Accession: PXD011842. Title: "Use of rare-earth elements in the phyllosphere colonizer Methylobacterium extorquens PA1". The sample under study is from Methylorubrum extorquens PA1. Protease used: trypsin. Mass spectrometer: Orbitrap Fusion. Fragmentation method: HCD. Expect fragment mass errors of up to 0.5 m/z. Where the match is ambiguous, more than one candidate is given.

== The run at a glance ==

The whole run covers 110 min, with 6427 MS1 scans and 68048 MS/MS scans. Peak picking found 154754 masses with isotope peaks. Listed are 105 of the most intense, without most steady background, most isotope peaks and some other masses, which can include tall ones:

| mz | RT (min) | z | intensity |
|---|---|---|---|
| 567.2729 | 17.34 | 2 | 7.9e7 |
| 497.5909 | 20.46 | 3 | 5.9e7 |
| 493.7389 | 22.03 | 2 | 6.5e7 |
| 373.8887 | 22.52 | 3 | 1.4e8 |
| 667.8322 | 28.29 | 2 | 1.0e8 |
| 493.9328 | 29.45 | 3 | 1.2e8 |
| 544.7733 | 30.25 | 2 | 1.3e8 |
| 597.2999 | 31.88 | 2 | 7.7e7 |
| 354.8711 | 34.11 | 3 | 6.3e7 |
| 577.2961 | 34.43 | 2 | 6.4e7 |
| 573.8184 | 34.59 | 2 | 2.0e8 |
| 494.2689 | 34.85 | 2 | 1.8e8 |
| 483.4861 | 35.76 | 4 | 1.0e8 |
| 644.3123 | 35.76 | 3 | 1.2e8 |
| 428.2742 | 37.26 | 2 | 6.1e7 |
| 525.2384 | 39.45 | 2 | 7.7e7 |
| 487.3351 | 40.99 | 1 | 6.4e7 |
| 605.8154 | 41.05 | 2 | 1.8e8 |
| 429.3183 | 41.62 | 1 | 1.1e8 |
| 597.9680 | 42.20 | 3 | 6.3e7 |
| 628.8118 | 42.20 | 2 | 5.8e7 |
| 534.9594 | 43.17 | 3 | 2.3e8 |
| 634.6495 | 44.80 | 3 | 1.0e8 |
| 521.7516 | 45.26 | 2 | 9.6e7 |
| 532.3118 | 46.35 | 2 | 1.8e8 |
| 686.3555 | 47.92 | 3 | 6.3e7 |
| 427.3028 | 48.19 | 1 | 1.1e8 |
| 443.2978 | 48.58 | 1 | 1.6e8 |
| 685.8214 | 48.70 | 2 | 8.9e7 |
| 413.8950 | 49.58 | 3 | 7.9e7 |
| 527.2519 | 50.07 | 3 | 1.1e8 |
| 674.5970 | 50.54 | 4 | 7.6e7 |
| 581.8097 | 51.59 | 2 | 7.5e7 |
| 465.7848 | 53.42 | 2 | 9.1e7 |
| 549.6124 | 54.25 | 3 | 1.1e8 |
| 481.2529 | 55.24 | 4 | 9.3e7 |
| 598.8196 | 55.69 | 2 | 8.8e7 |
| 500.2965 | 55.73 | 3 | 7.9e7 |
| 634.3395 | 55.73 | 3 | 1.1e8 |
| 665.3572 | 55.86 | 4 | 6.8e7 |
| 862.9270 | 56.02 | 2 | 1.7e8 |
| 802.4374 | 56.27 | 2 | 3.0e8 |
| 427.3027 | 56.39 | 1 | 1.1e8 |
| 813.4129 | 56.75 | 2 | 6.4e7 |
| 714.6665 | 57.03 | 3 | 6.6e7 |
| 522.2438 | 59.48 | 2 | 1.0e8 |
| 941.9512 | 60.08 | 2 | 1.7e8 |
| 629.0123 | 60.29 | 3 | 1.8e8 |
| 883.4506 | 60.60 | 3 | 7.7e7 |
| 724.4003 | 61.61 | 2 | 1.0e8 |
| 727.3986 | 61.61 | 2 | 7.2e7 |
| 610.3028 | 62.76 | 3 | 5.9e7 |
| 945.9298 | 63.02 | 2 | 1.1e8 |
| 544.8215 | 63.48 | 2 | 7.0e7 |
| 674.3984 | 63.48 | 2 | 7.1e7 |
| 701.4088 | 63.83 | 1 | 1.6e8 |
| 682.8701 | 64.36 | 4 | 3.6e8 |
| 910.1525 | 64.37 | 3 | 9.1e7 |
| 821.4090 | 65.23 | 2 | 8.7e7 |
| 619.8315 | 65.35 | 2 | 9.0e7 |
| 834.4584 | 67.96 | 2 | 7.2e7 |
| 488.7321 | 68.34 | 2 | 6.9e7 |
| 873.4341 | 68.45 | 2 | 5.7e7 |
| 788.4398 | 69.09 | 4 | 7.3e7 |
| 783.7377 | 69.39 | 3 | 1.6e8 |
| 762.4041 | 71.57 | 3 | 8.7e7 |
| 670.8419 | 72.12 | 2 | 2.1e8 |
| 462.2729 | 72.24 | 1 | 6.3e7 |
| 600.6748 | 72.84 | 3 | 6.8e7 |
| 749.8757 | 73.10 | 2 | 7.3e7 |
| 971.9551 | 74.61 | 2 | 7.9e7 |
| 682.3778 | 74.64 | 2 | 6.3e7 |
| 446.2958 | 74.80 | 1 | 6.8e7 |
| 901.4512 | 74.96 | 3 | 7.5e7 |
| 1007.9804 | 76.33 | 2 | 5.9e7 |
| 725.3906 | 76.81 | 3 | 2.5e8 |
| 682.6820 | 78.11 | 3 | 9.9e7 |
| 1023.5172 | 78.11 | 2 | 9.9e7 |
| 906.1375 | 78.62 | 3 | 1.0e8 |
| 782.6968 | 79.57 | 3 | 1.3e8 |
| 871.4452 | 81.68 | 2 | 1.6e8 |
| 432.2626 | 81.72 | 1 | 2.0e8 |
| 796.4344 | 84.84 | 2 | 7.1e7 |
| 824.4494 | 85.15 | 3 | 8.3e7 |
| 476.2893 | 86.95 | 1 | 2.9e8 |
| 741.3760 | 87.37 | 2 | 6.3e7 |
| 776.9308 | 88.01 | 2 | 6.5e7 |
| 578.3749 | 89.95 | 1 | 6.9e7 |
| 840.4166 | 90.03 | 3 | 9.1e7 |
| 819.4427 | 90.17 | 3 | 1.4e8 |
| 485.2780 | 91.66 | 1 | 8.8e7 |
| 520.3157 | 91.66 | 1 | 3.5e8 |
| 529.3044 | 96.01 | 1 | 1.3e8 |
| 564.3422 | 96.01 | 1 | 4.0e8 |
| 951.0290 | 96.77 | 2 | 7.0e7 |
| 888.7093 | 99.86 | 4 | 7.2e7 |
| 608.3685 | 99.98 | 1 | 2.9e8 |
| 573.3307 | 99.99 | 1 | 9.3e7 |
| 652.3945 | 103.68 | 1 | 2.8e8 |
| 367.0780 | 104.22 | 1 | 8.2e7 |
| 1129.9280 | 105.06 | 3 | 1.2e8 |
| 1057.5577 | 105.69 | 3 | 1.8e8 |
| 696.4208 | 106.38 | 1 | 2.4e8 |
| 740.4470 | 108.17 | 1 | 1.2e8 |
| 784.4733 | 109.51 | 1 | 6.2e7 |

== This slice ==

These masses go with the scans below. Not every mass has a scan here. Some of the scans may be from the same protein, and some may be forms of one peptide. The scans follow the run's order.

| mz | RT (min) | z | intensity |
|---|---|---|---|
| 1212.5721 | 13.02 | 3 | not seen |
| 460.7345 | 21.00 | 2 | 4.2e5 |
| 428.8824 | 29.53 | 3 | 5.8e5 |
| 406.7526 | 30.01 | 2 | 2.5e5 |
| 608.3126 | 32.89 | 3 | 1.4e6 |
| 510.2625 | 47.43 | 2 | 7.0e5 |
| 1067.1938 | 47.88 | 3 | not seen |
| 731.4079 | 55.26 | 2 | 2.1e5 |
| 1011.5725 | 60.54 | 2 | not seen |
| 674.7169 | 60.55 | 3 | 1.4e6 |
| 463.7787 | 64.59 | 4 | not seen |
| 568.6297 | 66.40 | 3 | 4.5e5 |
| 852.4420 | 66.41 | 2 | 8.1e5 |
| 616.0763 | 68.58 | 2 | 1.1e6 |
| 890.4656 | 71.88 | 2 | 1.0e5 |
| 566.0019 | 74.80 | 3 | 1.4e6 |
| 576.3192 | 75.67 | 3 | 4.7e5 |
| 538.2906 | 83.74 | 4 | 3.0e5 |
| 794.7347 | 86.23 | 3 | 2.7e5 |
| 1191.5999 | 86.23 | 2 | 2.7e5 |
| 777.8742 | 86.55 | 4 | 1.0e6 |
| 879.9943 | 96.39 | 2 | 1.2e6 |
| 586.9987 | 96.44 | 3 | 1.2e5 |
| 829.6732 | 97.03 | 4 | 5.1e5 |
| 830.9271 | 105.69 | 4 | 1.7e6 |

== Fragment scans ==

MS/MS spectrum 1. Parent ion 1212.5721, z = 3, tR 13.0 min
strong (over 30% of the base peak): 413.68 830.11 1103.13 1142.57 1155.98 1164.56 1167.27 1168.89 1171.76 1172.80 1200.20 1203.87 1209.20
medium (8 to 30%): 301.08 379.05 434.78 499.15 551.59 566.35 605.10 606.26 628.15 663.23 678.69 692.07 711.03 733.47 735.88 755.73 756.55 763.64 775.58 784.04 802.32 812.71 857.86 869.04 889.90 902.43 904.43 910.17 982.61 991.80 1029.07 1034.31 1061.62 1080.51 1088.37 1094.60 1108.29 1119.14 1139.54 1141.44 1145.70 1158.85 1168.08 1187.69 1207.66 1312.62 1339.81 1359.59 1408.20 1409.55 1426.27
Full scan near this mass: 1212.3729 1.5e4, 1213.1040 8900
Top candidate: no peptide assigned

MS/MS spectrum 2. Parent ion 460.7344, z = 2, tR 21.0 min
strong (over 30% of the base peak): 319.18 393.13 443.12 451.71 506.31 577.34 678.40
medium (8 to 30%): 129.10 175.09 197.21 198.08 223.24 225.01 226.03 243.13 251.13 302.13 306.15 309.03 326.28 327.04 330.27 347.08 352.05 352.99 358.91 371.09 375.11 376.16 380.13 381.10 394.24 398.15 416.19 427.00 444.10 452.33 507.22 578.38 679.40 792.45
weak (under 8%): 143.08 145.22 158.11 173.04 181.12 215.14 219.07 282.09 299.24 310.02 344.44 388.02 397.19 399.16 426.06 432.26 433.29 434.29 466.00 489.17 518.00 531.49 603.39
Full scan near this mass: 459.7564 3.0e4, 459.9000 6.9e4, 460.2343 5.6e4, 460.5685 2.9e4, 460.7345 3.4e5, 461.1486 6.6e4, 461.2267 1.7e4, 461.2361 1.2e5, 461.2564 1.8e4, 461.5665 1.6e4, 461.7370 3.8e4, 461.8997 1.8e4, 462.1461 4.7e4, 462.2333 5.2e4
Top candidate: QNTALSMR, probability 0.99
Source protein: Succinate dehydrogenase hydrophobic membrane anchor subunit (sdhD, Q84FZ4, Methylorubrum extorquens)
Peak annotations: 158.11 y(1)-NH3 | 175.09 y(1) | 215.14 a(2) | 243.13 b(2) | 306.15 y(2) | 393.13 y(3) | 394.24 y(3) isotope | 397.19 b(4)-H2O | 398.15 b(4)-NH3 | 451.71 precursor-H2O++ | 506.31 y(4) | 507.22 y(4) isotope | 577.34 y(5) | 578.38 y(5) isotope | 678.40 y(6) | 679.40 y(6) isotope | 792.45 y(7)

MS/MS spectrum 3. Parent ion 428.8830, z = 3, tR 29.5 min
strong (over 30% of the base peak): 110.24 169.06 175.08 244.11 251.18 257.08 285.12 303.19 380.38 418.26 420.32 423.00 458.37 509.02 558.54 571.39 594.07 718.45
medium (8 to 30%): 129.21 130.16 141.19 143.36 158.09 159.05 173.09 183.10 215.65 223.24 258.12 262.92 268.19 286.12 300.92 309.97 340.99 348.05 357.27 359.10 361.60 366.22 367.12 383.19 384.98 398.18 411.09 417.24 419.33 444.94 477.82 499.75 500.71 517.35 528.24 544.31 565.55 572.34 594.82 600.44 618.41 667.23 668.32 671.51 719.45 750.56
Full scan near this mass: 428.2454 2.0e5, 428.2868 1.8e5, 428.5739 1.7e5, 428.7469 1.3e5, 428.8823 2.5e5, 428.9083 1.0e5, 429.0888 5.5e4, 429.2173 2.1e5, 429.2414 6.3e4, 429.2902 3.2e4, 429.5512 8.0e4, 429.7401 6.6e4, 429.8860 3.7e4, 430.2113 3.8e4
Top candidate: HLDWDTVDKR, probability 0.99
Source protein: Peptide chain release factor 2 (prfB, A0AAX3W9U9, Methylorubrum extorquens)
Peak annotations: 110.24 imm H | 158.09 y(1)-NH3 | 175.08 y(1) | 223.24 a(2) | 251.18 b(2) | 285.12 y(2)-H2O | 303.19 y(2) | 309.97 y(5)++ | 366.22 b(3) | 384.98 b(6)++ | 418.26 y(3) | 423.00 precursor-H2O+++ | 517.35 y(4) | 618.41 y(5) | 667.23 b(5)

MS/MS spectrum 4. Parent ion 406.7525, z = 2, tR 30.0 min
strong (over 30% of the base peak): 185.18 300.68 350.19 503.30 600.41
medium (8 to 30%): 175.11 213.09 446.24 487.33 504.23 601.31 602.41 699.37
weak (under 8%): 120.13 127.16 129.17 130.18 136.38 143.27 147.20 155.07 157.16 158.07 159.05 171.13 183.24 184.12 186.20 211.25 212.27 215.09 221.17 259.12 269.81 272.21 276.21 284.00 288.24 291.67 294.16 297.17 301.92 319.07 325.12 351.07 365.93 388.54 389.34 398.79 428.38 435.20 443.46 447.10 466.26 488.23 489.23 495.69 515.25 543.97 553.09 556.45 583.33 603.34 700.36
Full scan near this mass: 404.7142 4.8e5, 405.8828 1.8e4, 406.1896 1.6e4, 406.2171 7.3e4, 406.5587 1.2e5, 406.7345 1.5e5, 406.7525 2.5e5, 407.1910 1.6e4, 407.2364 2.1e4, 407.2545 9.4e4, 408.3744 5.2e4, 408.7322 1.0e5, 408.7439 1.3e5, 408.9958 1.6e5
Top candidate: IVPGGLTR, probability 0.99
Source protein: Circularly permuted type 2 ATP-grasp protein (BK022_10335, A0A1S1P613, Methylorubrum extorquens)
Peak annotations: 158.07 y(1)-NH3 | 175.11 y(1) | 185.18 a(2) | 213.09 b(2) | 259.12 y(2)-NH3 | 276.21 y(2) | 300.68 y(6)++ | 350.19 y(7)++ | 446.24 y(4) | 447.10 y(4) isotope | 503.30 y(5) | 504.23 y(5) isotope | 583.33 y(6)-NH3 | 600.41 y(6) | 601.31 y(6) isotope | 699.37 y(7) | 700.36 y(7) isotope

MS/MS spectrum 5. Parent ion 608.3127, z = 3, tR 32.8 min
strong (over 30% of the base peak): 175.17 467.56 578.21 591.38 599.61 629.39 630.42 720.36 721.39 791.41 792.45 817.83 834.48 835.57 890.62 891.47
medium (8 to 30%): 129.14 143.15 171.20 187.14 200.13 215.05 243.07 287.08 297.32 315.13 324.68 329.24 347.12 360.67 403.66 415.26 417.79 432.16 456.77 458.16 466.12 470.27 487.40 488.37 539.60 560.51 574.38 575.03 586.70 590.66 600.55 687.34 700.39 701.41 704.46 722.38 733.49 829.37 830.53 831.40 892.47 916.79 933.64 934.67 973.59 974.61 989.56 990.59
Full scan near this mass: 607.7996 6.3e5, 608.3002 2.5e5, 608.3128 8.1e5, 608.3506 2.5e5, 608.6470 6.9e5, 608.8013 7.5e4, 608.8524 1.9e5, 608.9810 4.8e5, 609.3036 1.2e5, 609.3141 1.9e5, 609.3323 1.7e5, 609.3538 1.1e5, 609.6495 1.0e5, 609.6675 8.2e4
Top candidate: ITHNPTGIVVAC[+57.0215]QQER, probability 0.99
Source protein: Peptide chain release factor 2 (prfB, A0AAX3W9U9, Methylorubrum extorquens)
Peak annotations: 175.17 y(1) | 187.14 a(2) | 360.67 y(5)++ | 415.26 y(3)-NH3 | 417.79 b(8)++ | 432.16 y(3) | 467.56 b(9)++ | 720.36 y(5) | 791.41 y(6) | 792.45 y(6) isotope | 834.48 b(8) | 890.62 y(7) | 933.64 b(9) | 934.67 b(9) isotope | 989.56 y(8) | 990.59 y(8) isotope

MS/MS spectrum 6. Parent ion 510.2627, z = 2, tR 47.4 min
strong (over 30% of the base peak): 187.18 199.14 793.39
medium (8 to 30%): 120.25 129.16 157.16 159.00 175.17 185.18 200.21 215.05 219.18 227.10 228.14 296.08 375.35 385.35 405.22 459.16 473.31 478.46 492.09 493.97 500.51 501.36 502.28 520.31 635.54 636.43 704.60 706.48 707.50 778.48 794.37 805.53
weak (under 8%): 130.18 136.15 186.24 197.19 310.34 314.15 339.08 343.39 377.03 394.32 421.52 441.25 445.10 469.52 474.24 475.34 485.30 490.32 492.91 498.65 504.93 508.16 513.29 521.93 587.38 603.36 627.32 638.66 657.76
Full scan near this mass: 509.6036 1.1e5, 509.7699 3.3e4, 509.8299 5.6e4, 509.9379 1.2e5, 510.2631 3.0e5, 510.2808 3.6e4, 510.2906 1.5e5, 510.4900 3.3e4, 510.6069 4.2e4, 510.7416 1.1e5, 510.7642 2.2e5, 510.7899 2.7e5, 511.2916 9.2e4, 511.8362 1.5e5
Top candidate: LISADDVMR, probability 0.99
Source protein: Putative ABC transporter subunit A (abcA, P71506, Methylorubrum extorquens)
Peak annotations: 157.16 y(1)-H2O | 175.17 y(1) | 199.14 a(2) | 227.10 b(2) | 314.15 b(3) | 385.35 b(4) | 405.22 y(3) | 500.51 b(5) | 501.36 precursor-H2O++ | 520.31 y(4) | 587.38 a(6) | 635.54 y(5) | 706.48 y(6) | 793.39 y(7) | 794.37 y(7) isotope

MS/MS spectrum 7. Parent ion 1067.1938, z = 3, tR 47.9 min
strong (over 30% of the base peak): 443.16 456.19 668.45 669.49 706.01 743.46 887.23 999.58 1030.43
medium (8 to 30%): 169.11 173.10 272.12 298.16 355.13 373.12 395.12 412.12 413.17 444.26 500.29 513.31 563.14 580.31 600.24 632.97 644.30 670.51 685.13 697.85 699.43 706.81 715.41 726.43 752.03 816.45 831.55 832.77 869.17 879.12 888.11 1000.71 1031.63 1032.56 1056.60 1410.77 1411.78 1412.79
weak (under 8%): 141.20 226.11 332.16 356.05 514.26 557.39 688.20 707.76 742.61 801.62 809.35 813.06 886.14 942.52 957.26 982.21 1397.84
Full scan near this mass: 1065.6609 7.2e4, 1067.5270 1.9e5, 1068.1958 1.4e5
Top candidate: no confident match

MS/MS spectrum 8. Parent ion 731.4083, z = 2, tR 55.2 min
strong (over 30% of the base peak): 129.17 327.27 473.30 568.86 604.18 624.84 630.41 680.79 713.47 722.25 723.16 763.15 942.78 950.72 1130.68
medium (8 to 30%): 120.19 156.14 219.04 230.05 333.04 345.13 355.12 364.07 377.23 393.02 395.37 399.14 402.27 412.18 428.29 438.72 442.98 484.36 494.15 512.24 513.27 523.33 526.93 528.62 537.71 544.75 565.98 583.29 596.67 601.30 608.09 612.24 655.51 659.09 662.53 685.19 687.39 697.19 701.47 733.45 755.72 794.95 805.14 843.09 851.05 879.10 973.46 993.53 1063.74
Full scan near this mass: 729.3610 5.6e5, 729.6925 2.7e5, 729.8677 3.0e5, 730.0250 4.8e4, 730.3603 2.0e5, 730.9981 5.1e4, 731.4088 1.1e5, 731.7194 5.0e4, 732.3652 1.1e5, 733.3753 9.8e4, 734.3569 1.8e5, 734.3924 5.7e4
Top candidate: unassigned

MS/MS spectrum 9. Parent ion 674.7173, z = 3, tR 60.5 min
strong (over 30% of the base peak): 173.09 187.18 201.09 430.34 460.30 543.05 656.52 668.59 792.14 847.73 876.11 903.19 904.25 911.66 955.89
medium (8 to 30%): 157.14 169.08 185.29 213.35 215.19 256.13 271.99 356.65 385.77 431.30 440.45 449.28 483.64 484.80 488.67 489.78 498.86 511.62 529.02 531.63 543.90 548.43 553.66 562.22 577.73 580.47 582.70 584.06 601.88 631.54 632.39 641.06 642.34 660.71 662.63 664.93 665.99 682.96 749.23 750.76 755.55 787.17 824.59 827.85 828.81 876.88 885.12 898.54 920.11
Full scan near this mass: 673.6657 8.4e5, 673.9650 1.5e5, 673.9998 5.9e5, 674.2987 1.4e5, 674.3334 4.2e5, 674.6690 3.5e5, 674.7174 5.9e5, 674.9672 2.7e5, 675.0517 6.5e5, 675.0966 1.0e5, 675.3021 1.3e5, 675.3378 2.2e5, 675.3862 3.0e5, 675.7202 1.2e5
Top candidate: SLAPASATRDPTVVLLTPGR, probability 0.99
Source protein: Circularly permuted type 2 ATP-grasp protein (BK022_10335, A0A1S1P613, Methylorubrum extorquens)
Peak annotations: 157.14 y(1)-H2O | 173.09 a(2) | 201.09 b(2) | 215.19 y(2)-NH3 | 430.34 y(4) | 440.45 b(5) | 580.47 b(7)-H2O | 656.52 y(6) | 662.63 y(12)++ | 755.55 y(7) | 792.14 y(15)++ | 827.85 y(16)++ | 847.73 b(17)++ | 876.11 y(17)++ | 911.66 y(18)++ | 955.89 y(9)

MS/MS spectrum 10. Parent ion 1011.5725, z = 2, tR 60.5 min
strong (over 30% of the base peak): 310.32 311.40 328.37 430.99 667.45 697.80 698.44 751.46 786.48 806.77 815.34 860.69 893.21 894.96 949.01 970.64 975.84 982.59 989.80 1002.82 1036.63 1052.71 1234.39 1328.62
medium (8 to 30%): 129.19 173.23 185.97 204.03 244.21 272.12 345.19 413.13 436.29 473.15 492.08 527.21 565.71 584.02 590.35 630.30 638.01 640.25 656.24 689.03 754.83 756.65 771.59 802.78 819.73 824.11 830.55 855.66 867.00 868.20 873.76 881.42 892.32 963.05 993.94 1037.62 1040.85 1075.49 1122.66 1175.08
Top candidate: SLAPASATRDPTVVLLTPGR, probability 0.90
Source protein: Circularly permuted type 2 ATP-grasp protein (BK022_10335, A0A1S1P613, Methylorubrum extorquens)
Peak annotations: 173.23 a(2) | 244.21 a(3) | 272.12 b(3) | 413.13 y(4)-NH3 | 527.21 b(6) | 656.24 y(6) | 855.66 b(9) | 970.64 b(10) | 1002.82 precursor-H2O++ | 1052.71 y(10)

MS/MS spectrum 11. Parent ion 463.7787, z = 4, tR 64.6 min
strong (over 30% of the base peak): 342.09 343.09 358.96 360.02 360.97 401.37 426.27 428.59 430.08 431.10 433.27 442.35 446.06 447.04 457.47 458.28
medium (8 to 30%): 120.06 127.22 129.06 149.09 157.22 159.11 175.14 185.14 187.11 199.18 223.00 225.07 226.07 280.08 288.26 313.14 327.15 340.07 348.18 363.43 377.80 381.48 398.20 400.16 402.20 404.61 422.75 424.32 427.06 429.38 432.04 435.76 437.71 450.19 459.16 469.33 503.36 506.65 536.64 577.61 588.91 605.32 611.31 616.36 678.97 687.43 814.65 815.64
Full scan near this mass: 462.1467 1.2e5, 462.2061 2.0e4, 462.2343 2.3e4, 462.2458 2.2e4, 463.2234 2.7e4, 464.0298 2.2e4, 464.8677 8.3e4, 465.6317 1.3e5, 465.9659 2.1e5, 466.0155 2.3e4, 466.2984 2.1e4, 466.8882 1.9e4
Top candidate: RLGVAGGALDKNWILLR, probability 0.99
Source protein: Putative ABC transporter subunit A (abcA, P71506, Methylorubrum extorquens)
Peak annotations: 129.06 a(1) | 159.11 imm W | 175.14 y(1) | 288.26 y(2) | 327.15 b(3) | 342.09 b(8)++ | 398.20 b(9)++ or a(4) | 401.37 y(3) | 426.27 b(4) | 611.31 b(7) | 814.65 y(6)

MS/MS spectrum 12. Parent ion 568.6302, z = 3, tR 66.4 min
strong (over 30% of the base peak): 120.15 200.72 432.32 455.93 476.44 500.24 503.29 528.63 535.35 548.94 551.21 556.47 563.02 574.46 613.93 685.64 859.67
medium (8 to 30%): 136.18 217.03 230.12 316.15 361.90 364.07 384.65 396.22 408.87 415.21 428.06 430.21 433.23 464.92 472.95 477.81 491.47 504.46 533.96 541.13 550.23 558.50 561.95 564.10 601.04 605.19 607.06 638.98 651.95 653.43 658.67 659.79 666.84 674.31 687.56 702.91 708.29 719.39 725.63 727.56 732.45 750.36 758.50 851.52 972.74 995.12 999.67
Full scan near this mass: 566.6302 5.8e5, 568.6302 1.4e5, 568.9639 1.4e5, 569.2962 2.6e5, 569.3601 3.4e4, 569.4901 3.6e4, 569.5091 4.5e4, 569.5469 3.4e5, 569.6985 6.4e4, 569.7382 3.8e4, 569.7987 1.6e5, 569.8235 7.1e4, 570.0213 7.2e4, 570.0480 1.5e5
Top candidate: MDQTQQLTALAAVSAR, probability 0.99
Source protein: Uncharacterized protein (BK022_04880, A0A1S1P8M5, Methylorubrum extorquens)
Peak annotations: 217.03 y(4)++ | 432.32 y(4) | 433.23 y(4) isotope | 464.92 b(8)-H2O++ | 476.44 b(4) | 503.29 y(5) | 504.46 y(5) isotope | 551.21 y(11)++ | 563.02 precursor-H2O+++ | 574.46 y(6) | 687.56 y(7) | 732.45 b(6) | 758.50 y(8) | 859.67 y(9) | 972.74 y(10)

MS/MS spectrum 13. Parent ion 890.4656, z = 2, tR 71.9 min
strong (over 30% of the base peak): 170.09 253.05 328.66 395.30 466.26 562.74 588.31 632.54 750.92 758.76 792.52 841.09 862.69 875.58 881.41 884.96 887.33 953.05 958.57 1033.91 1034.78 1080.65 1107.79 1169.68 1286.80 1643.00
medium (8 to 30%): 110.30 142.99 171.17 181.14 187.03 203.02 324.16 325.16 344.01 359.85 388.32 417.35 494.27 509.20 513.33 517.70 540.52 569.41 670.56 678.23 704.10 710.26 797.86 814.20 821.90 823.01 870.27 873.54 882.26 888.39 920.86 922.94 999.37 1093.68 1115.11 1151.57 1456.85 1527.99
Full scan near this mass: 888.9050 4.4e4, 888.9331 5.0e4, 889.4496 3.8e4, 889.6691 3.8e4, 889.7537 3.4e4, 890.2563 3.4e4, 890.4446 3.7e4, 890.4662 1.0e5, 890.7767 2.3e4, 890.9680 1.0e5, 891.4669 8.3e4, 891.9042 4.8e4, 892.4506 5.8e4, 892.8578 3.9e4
Top candidate: HDAAVTNLAEGLAELGAK, probability 0.99
Source protein: Uncharacterized protein (BK022_04880, A0A1S1P8M5, Methylorubrum extorquens)
Peak annotations: 253.05 b(2) | 324.16 b(3) | 388.32 y(4) | 395.30 b(4) | 466.26 a(5) | 494.27 b(5) | 540.52 b(11)++ | 588.31 y(6) | 632.54 b(13)++ | 758.76 y(8) | 821.90 y(17)++ | 875.58 b(9)-H2O | 881.41 precursor-H2O++ | 887.33 y(9) | 888.39 y(9) isotope | 958.57 y(10) | 1286.80 y(13) | 1456.85 y(15) | 1527.99 y(16) | 1643.00 y(17)

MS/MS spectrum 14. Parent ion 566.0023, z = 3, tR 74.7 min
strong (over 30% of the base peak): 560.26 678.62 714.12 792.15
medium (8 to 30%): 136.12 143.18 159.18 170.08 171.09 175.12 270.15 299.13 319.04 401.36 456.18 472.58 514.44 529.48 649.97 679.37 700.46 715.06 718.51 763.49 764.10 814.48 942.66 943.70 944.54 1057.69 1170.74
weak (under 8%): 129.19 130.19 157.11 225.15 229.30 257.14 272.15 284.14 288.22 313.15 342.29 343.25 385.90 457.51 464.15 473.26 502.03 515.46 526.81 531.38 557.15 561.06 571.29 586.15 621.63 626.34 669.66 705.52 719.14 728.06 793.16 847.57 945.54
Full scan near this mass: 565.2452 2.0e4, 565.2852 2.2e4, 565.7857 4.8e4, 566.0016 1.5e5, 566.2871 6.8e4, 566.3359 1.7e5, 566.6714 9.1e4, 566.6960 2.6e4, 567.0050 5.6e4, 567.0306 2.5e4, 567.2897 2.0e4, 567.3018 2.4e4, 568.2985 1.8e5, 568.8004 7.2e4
Compared with scan 11, this peptide measures about 156.10 Da lighter. Recurring here: that scan's y(1), y(2), y(3) and y(6). Shifted by that mass: that scan's b(4) to 270.15 (b(3) here).
Top candidate: LGVAGGALDKNWILLR, probability 0.99
Source protein: Putative ABC transporter subunit A (abcA, P71506, Methylorubrum extorquens)
Peak annotations: 143.18 a(2) | 157.11 y(1)-H2O | 159.18 imm W | 175.12 y(1) | 270.15 b(3) | 288.22 y(2) | 401.36 y(3) | 514.44 y(4) | 515.46 y(4) isotope | 529.48 y(8)++ | 560.26 precursor-H2O+++ | 586.15 y(9)++ | 621.63 y(10)++ | 649.97 y(11)++ | 678.62 y(12)++ | 700.46 y(5) | 714.12 y(13)++ | 763.49 y(14)++ | 792.15 y(15)++ | 814.48 y(6) | 942.66 y(7) | 943.70 y(7) isotope | 1057.69 y(8) | 1170.74 y(9)

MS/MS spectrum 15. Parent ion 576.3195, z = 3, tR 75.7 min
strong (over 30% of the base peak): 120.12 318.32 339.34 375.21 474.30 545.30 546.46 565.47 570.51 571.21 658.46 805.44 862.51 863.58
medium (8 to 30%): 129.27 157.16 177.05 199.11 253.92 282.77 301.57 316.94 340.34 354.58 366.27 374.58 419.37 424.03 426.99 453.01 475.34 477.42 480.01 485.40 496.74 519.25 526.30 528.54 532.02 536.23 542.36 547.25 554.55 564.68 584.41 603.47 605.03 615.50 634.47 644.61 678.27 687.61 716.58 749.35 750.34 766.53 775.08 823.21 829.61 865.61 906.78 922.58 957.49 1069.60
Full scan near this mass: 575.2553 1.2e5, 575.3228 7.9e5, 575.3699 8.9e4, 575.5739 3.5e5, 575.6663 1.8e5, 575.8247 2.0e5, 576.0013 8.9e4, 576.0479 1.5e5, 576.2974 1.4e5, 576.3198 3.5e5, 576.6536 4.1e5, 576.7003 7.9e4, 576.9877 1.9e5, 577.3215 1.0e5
Top candidate: QVAHQMAVGFLASVLR, probability 0.99
Source protein: Uncharacterized protein (BK022_04880, A0A1S1P8M5, Methylorubrum extorquens)
Peak annotations: 120.12 imm F | 282.77 b(5)++ | 474.30 y(4) | 475.34 y(4) isotope | 526.30 b(10)-H2O++ | 545.30 y(5) | 570.51 precursor-H2O+++ | 658.46 y(6) | 678.27 b(6)-NH3 | 749.35 b(7)-NH3 | 750.34 y(14)++ | 805.44 y(7) | 862.51 y(8) | 922.58 b(9) | 1069.60 b(10)

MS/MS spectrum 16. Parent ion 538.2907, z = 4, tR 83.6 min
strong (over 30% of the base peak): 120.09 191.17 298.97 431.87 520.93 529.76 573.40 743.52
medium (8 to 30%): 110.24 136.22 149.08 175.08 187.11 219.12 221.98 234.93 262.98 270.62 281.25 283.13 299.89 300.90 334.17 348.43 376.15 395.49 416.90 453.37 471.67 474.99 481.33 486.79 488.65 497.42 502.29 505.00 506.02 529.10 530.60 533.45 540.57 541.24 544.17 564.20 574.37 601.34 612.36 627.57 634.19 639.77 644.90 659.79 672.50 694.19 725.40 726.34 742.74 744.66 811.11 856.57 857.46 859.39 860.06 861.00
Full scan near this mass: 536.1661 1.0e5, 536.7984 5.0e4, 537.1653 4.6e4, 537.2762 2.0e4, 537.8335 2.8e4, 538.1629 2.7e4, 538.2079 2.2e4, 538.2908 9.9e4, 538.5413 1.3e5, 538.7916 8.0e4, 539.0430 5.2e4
Top candidate: AFDVPHDLYVHIAGIDIVR, probability 0.99
Source protein: Circularly permuted type 2 ATP-grasp protein (BK022_10335, A0A1S1P613, Methylorubrum extorquens)
Peak annotations: 110.24 imm H | 120.09 imm F | 136.22 imm Y | 175.08 y(1) | 191.17 a(2) | 219.12 b(2) | 334.17 b(3) | 497.42 y(9)++ | 502.29 y(4) | 520.93 b(9)-H2O++ | 529.76 b(9)++ | 573.40 y(15)+++ | 672.50 y(6) | 742.74 y(13)++ | 743.52 y(7) | 744.66 y(7) isotope | 811.11 y(14)++ | 856.57 y(8) | 857.46 y(8) isotope

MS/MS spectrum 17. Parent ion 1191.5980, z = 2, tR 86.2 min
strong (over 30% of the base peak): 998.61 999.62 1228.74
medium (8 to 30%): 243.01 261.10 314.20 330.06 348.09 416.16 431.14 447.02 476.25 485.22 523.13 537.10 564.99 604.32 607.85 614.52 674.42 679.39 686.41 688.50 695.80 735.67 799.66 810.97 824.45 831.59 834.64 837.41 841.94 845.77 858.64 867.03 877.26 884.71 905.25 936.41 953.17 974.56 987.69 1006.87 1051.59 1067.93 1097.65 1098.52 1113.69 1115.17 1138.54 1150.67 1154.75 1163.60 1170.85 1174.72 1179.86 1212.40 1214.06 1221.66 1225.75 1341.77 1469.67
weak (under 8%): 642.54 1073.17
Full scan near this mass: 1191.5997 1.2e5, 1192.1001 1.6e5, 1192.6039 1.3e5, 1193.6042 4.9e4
Top candidate: FSPYSTTEGALMVPAGSPITDLK, probability 0.90
Source protein: Putative ABC transporter subunit A (abcA, P71506, Methylorubrum extorquens)
Peak annotations: 314.20 b(3)-H2O | 476.25 y(4) | 686.41 y(6) | 735.67 y(15)++ | 998.61 y(10) | 999.62 y(10) isotope | 1097.65 y(11) | 1098.52 y(11) isotope | 1228.74 y(12) | 1341.77 y(13)

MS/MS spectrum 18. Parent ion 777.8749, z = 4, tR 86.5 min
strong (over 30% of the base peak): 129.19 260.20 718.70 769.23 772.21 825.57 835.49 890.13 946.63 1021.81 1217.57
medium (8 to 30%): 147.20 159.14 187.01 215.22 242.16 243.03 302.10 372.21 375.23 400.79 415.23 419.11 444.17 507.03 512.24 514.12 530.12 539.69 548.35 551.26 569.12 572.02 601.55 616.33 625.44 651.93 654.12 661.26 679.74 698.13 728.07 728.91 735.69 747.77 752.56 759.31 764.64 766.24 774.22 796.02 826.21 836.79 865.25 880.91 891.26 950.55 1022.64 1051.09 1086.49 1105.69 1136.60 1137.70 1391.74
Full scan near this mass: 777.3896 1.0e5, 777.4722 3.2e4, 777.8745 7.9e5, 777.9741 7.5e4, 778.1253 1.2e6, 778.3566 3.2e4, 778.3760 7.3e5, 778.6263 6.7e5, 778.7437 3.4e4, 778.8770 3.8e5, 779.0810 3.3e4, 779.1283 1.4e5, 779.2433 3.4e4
Top candidate: DANNLLAMLWTWQNGDISANDLYGGDLK, probability 0.90
Source protein: Alpha/beta fold hydrolase (KEC54_18580, A0AAX3WD33, Methylorubrum extorquens)
Peak annotations: 129.19 y(1)-H2O | 147.20 y(1) | 159.14 imm W | 187.01 b(2) | 242.16 y(2)-H2O | 260.20 y(2) | 375.23 y(3) | 415.23 b(4) or y(4)-NH3 | 836.79 b(14)++ | 865.25 b(15)++

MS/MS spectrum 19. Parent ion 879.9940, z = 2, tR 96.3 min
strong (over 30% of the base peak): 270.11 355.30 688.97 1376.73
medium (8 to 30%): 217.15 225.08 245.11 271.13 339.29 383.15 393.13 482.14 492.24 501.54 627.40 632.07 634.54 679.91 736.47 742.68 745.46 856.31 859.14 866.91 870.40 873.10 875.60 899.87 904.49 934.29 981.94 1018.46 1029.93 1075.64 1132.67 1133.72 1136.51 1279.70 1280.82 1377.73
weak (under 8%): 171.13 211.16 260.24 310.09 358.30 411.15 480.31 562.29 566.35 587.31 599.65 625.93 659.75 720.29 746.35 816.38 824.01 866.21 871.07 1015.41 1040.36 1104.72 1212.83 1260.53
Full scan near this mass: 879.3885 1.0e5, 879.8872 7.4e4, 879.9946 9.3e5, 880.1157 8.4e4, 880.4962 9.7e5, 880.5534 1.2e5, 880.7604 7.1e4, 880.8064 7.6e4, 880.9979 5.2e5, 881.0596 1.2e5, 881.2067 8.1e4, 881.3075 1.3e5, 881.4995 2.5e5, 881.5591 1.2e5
Top candidate: LGVLPFGTASWEAAVIK, probability 0.99
Source protein: Putative ABC transporter subunit A (abcA, P71506, Methylorubrum extorquens)
Peak annotations: 171.13 b(2) | 260.24 y(2) | 270.11 b(3) | 355.30 a(4) | 383.15 b(4) | 480.31 b(5) | 501.54 y(5) | 627.40 b(6) | 679.91 y(13)-H2O++ | 688.97 y(13)++ | 736.47 y(14)-H2O++ | 745.46 y(14)++ | 816.38 y(7) | 871.07 precursor-H2O++ | 1075.64 y(10) | 1132.67 y(11) | 1133.72 y(11) isotope | 1279.70 y(12) | 1376.73 y(13) | 1377.73 y(13) isotope

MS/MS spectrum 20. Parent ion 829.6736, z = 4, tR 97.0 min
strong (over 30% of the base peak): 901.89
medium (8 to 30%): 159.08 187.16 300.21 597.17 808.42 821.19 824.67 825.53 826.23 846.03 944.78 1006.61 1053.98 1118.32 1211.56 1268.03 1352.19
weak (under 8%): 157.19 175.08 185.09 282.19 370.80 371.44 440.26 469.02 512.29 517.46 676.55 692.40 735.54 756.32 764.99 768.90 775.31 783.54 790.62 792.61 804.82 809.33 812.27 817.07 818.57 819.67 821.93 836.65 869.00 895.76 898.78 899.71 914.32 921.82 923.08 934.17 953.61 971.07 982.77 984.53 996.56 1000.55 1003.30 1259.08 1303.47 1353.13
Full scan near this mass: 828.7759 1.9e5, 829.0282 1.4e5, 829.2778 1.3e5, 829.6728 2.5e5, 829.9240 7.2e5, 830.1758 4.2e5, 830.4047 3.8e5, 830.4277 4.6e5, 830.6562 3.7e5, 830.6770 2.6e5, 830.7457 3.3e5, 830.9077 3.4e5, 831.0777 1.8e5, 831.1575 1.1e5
Top candidate: DALANEPALWETVRPLMAAEDDATFATLKR, probability 0.99
Source protein: Putative ABC transporter subunit A (abcA, P71506, Methylorubrum extorquens)
Peak annotations: 157.19 y(1)-H2O | 159.08 imm W | 175.08 y(1) | 187.16 b(2) | 282.19 b(3)-H2O | 300.21 b(3) | 371.44 b(4) | 517.46 y(4) | 735.54 y(6) | 825.53 precursor-H2O++++ | 836.65 y(7) | 901.89 y(24)+++ | 944.78 y(25)+++ or y(17)-H2O++ | 953.61 y(17)++ | 1003.30 y(18)++ | 1006.61 y(27)+++ | 1053.98 y(19)++ | 1118.32 y(20)++ | 1211.56 y(21)++ | 1268.03 y(22)++ | 1303.47 y(23)++ | 1352.19 y(24)++

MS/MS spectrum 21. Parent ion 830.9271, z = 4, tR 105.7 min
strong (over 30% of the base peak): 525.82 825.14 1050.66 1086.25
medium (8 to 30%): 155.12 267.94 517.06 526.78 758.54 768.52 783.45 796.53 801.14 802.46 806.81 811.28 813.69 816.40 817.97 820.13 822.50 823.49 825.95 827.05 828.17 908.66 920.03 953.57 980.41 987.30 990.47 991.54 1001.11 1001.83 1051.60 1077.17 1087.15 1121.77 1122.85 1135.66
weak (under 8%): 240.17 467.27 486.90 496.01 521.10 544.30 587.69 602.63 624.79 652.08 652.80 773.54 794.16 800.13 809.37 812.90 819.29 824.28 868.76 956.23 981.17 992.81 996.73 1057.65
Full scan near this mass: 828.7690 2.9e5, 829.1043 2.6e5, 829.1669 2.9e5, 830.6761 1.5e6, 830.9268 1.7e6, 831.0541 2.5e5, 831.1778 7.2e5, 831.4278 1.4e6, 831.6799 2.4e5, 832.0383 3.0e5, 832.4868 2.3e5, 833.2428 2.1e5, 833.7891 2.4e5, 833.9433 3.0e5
Top candidate: RLDDDFLDPLVFRPDSVLGVPGLMNAYER with an M+1 precursor, probability 0.90
Source protein: Circularly permuted type 2 ATP-grasp protein (BK022_10335, A0A1S1P613, Methylorubrum extorquens)
Peak annotations: 467.27 y(3) | 496.01 b(8)++ | 525.82 y(9)++ | 544.30 b(9)++ | 783.45 y(6) | 811.28 y(15)++ | 953.57 y(8) | 990.47 b(8) | 991.54 b(8) isotope | 1001.11 b(17)++ | 1050.66 y(9) | 1051.60 y(9) isotope | 1057.65 b(18)++ | 1077.17 b(19)-H2O++ | 1086.25 b(19)++ | 1135.66 b(20)++

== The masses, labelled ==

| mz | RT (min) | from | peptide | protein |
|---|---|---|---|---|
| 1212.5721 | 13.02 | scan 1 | unknown | - |
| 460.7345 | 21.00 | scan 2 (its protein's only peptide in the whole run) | QNTALSMR | sdhD (rests on one peptide) |
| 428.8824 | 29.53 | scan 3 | HLDWDTVDKR | prfB |
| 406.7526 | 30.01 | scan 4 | IVPGGLTR | Circularly permuted type 2 ATP-grasp protein (A0A1S1P613) |
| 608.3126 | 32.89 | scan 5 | ITHNPTGIVVAC[+57.0215]QQER | prfB |
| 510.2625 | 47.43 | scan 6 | LISADDVMR | abcA |
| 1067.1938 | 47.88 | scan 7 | unknown | - |
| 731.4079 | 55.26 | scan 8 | unknown | - |
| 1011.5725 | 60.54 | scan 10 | SLAPASATRDPTVVLLTPGR | Circularly permuted type 2 ATP-grasp protein (A0A1S1P613) |
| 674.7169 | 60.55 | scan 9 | SLAPASATRDPTVVLLTPGR | Circularly permuted type 2 ATP-grasp protein (A0A1S1P613) |
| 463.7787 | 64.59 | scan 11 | RLGVAGGALDKNWILLR | abcA |
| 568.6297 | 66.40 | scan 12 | MDQTQQLTALAAVSAR | Uncharacterized protein (A0A1S1P8M5) |
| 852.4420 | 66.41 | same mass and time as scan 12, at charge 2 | MDQTQQLTALAAVSAR | Uncharacterized protein (A0A1S1P8M5) |
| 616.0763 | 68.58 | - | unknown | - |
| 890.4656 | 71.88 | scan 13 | HDAAVTNLAEGLAELGAK | Uncharacterized protein (A0A1S1P8M5) |
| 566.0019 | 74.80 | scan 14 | LGVAGGALDKNWILLR | abcA |
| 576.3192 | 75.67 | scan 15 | QVAHQMAVGFLASVLR | Uncharacterized protein (A0A1S1P8M5) |
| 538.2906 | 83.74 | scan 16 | AFDVPHDLYVHIAGIDIVR | Circularly permuted type 2 ATP-grasp protein (A0A1S1P613) |
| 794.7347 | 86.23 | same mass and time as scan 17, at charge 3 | FSPYSTTEGALMVPAGSPITDLK | abcA |
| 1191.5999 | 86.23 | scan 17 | FSPYSTTEGALMVPAGSPITDLK | abcA |
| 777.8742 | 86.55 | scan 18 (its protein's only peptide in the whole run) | DANNLLAMLWTWQNGDISANDLYGGDLK | Alpha/beta fold hydrolase (A0AAX3WD33) (rests on one peptide) |
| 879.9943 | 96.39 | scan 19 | LGVLPFGTASWEAAVIK | abcA |
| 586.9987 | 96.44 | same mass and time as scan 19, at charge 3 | LGVLPFGTASWEAAVIK | abcA |
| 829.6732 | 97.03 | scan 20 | DALANEPALWETVRPLMAAEDDATFATLKR | abcA |
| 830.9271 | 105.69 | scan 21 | RLDDDFLDPLVFRPDSVLGVPGLMNAYER with an M+1 precursor | Circularly permuted type 2 ATP-grasp protein (A0A1S1P613) |

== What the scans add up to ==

- Scans 3 and 5: 2 peptides of Peptide chain release factor 2 (prfB, A0AAX3W9U9, Methylorubrum extorquens). These scans cover residues 22-31 and 261-276 of its 375 residues.
- Scans 4, 9, 10, 16 and 21: 4 peptides of Circularly permuted type 2 ATP-grasp protein (BK022_10335, A0A1S1P613, Methylorubrum extorquens). These scans cover residues 136-154, 212-231, 280-308 and 446-453 of its 479 residues.
- Scans 6, 11, 14, 17, 19 and 20: 6 peptides of Putative ABC transporter subunit A (abcA, P71506, Methylorubrum extorquens). These scans cover residues 34-50, 104-126, 132-148, 203-211 and 250-279 of its 331 residues.
- Scans 12, 13 and 15: 3 peptides of Uncharacterized protein (BK022_04880, A0A1S1P8M5, Methylorubrum extorquens). These scans cover residues 1-50 of its 102 residues.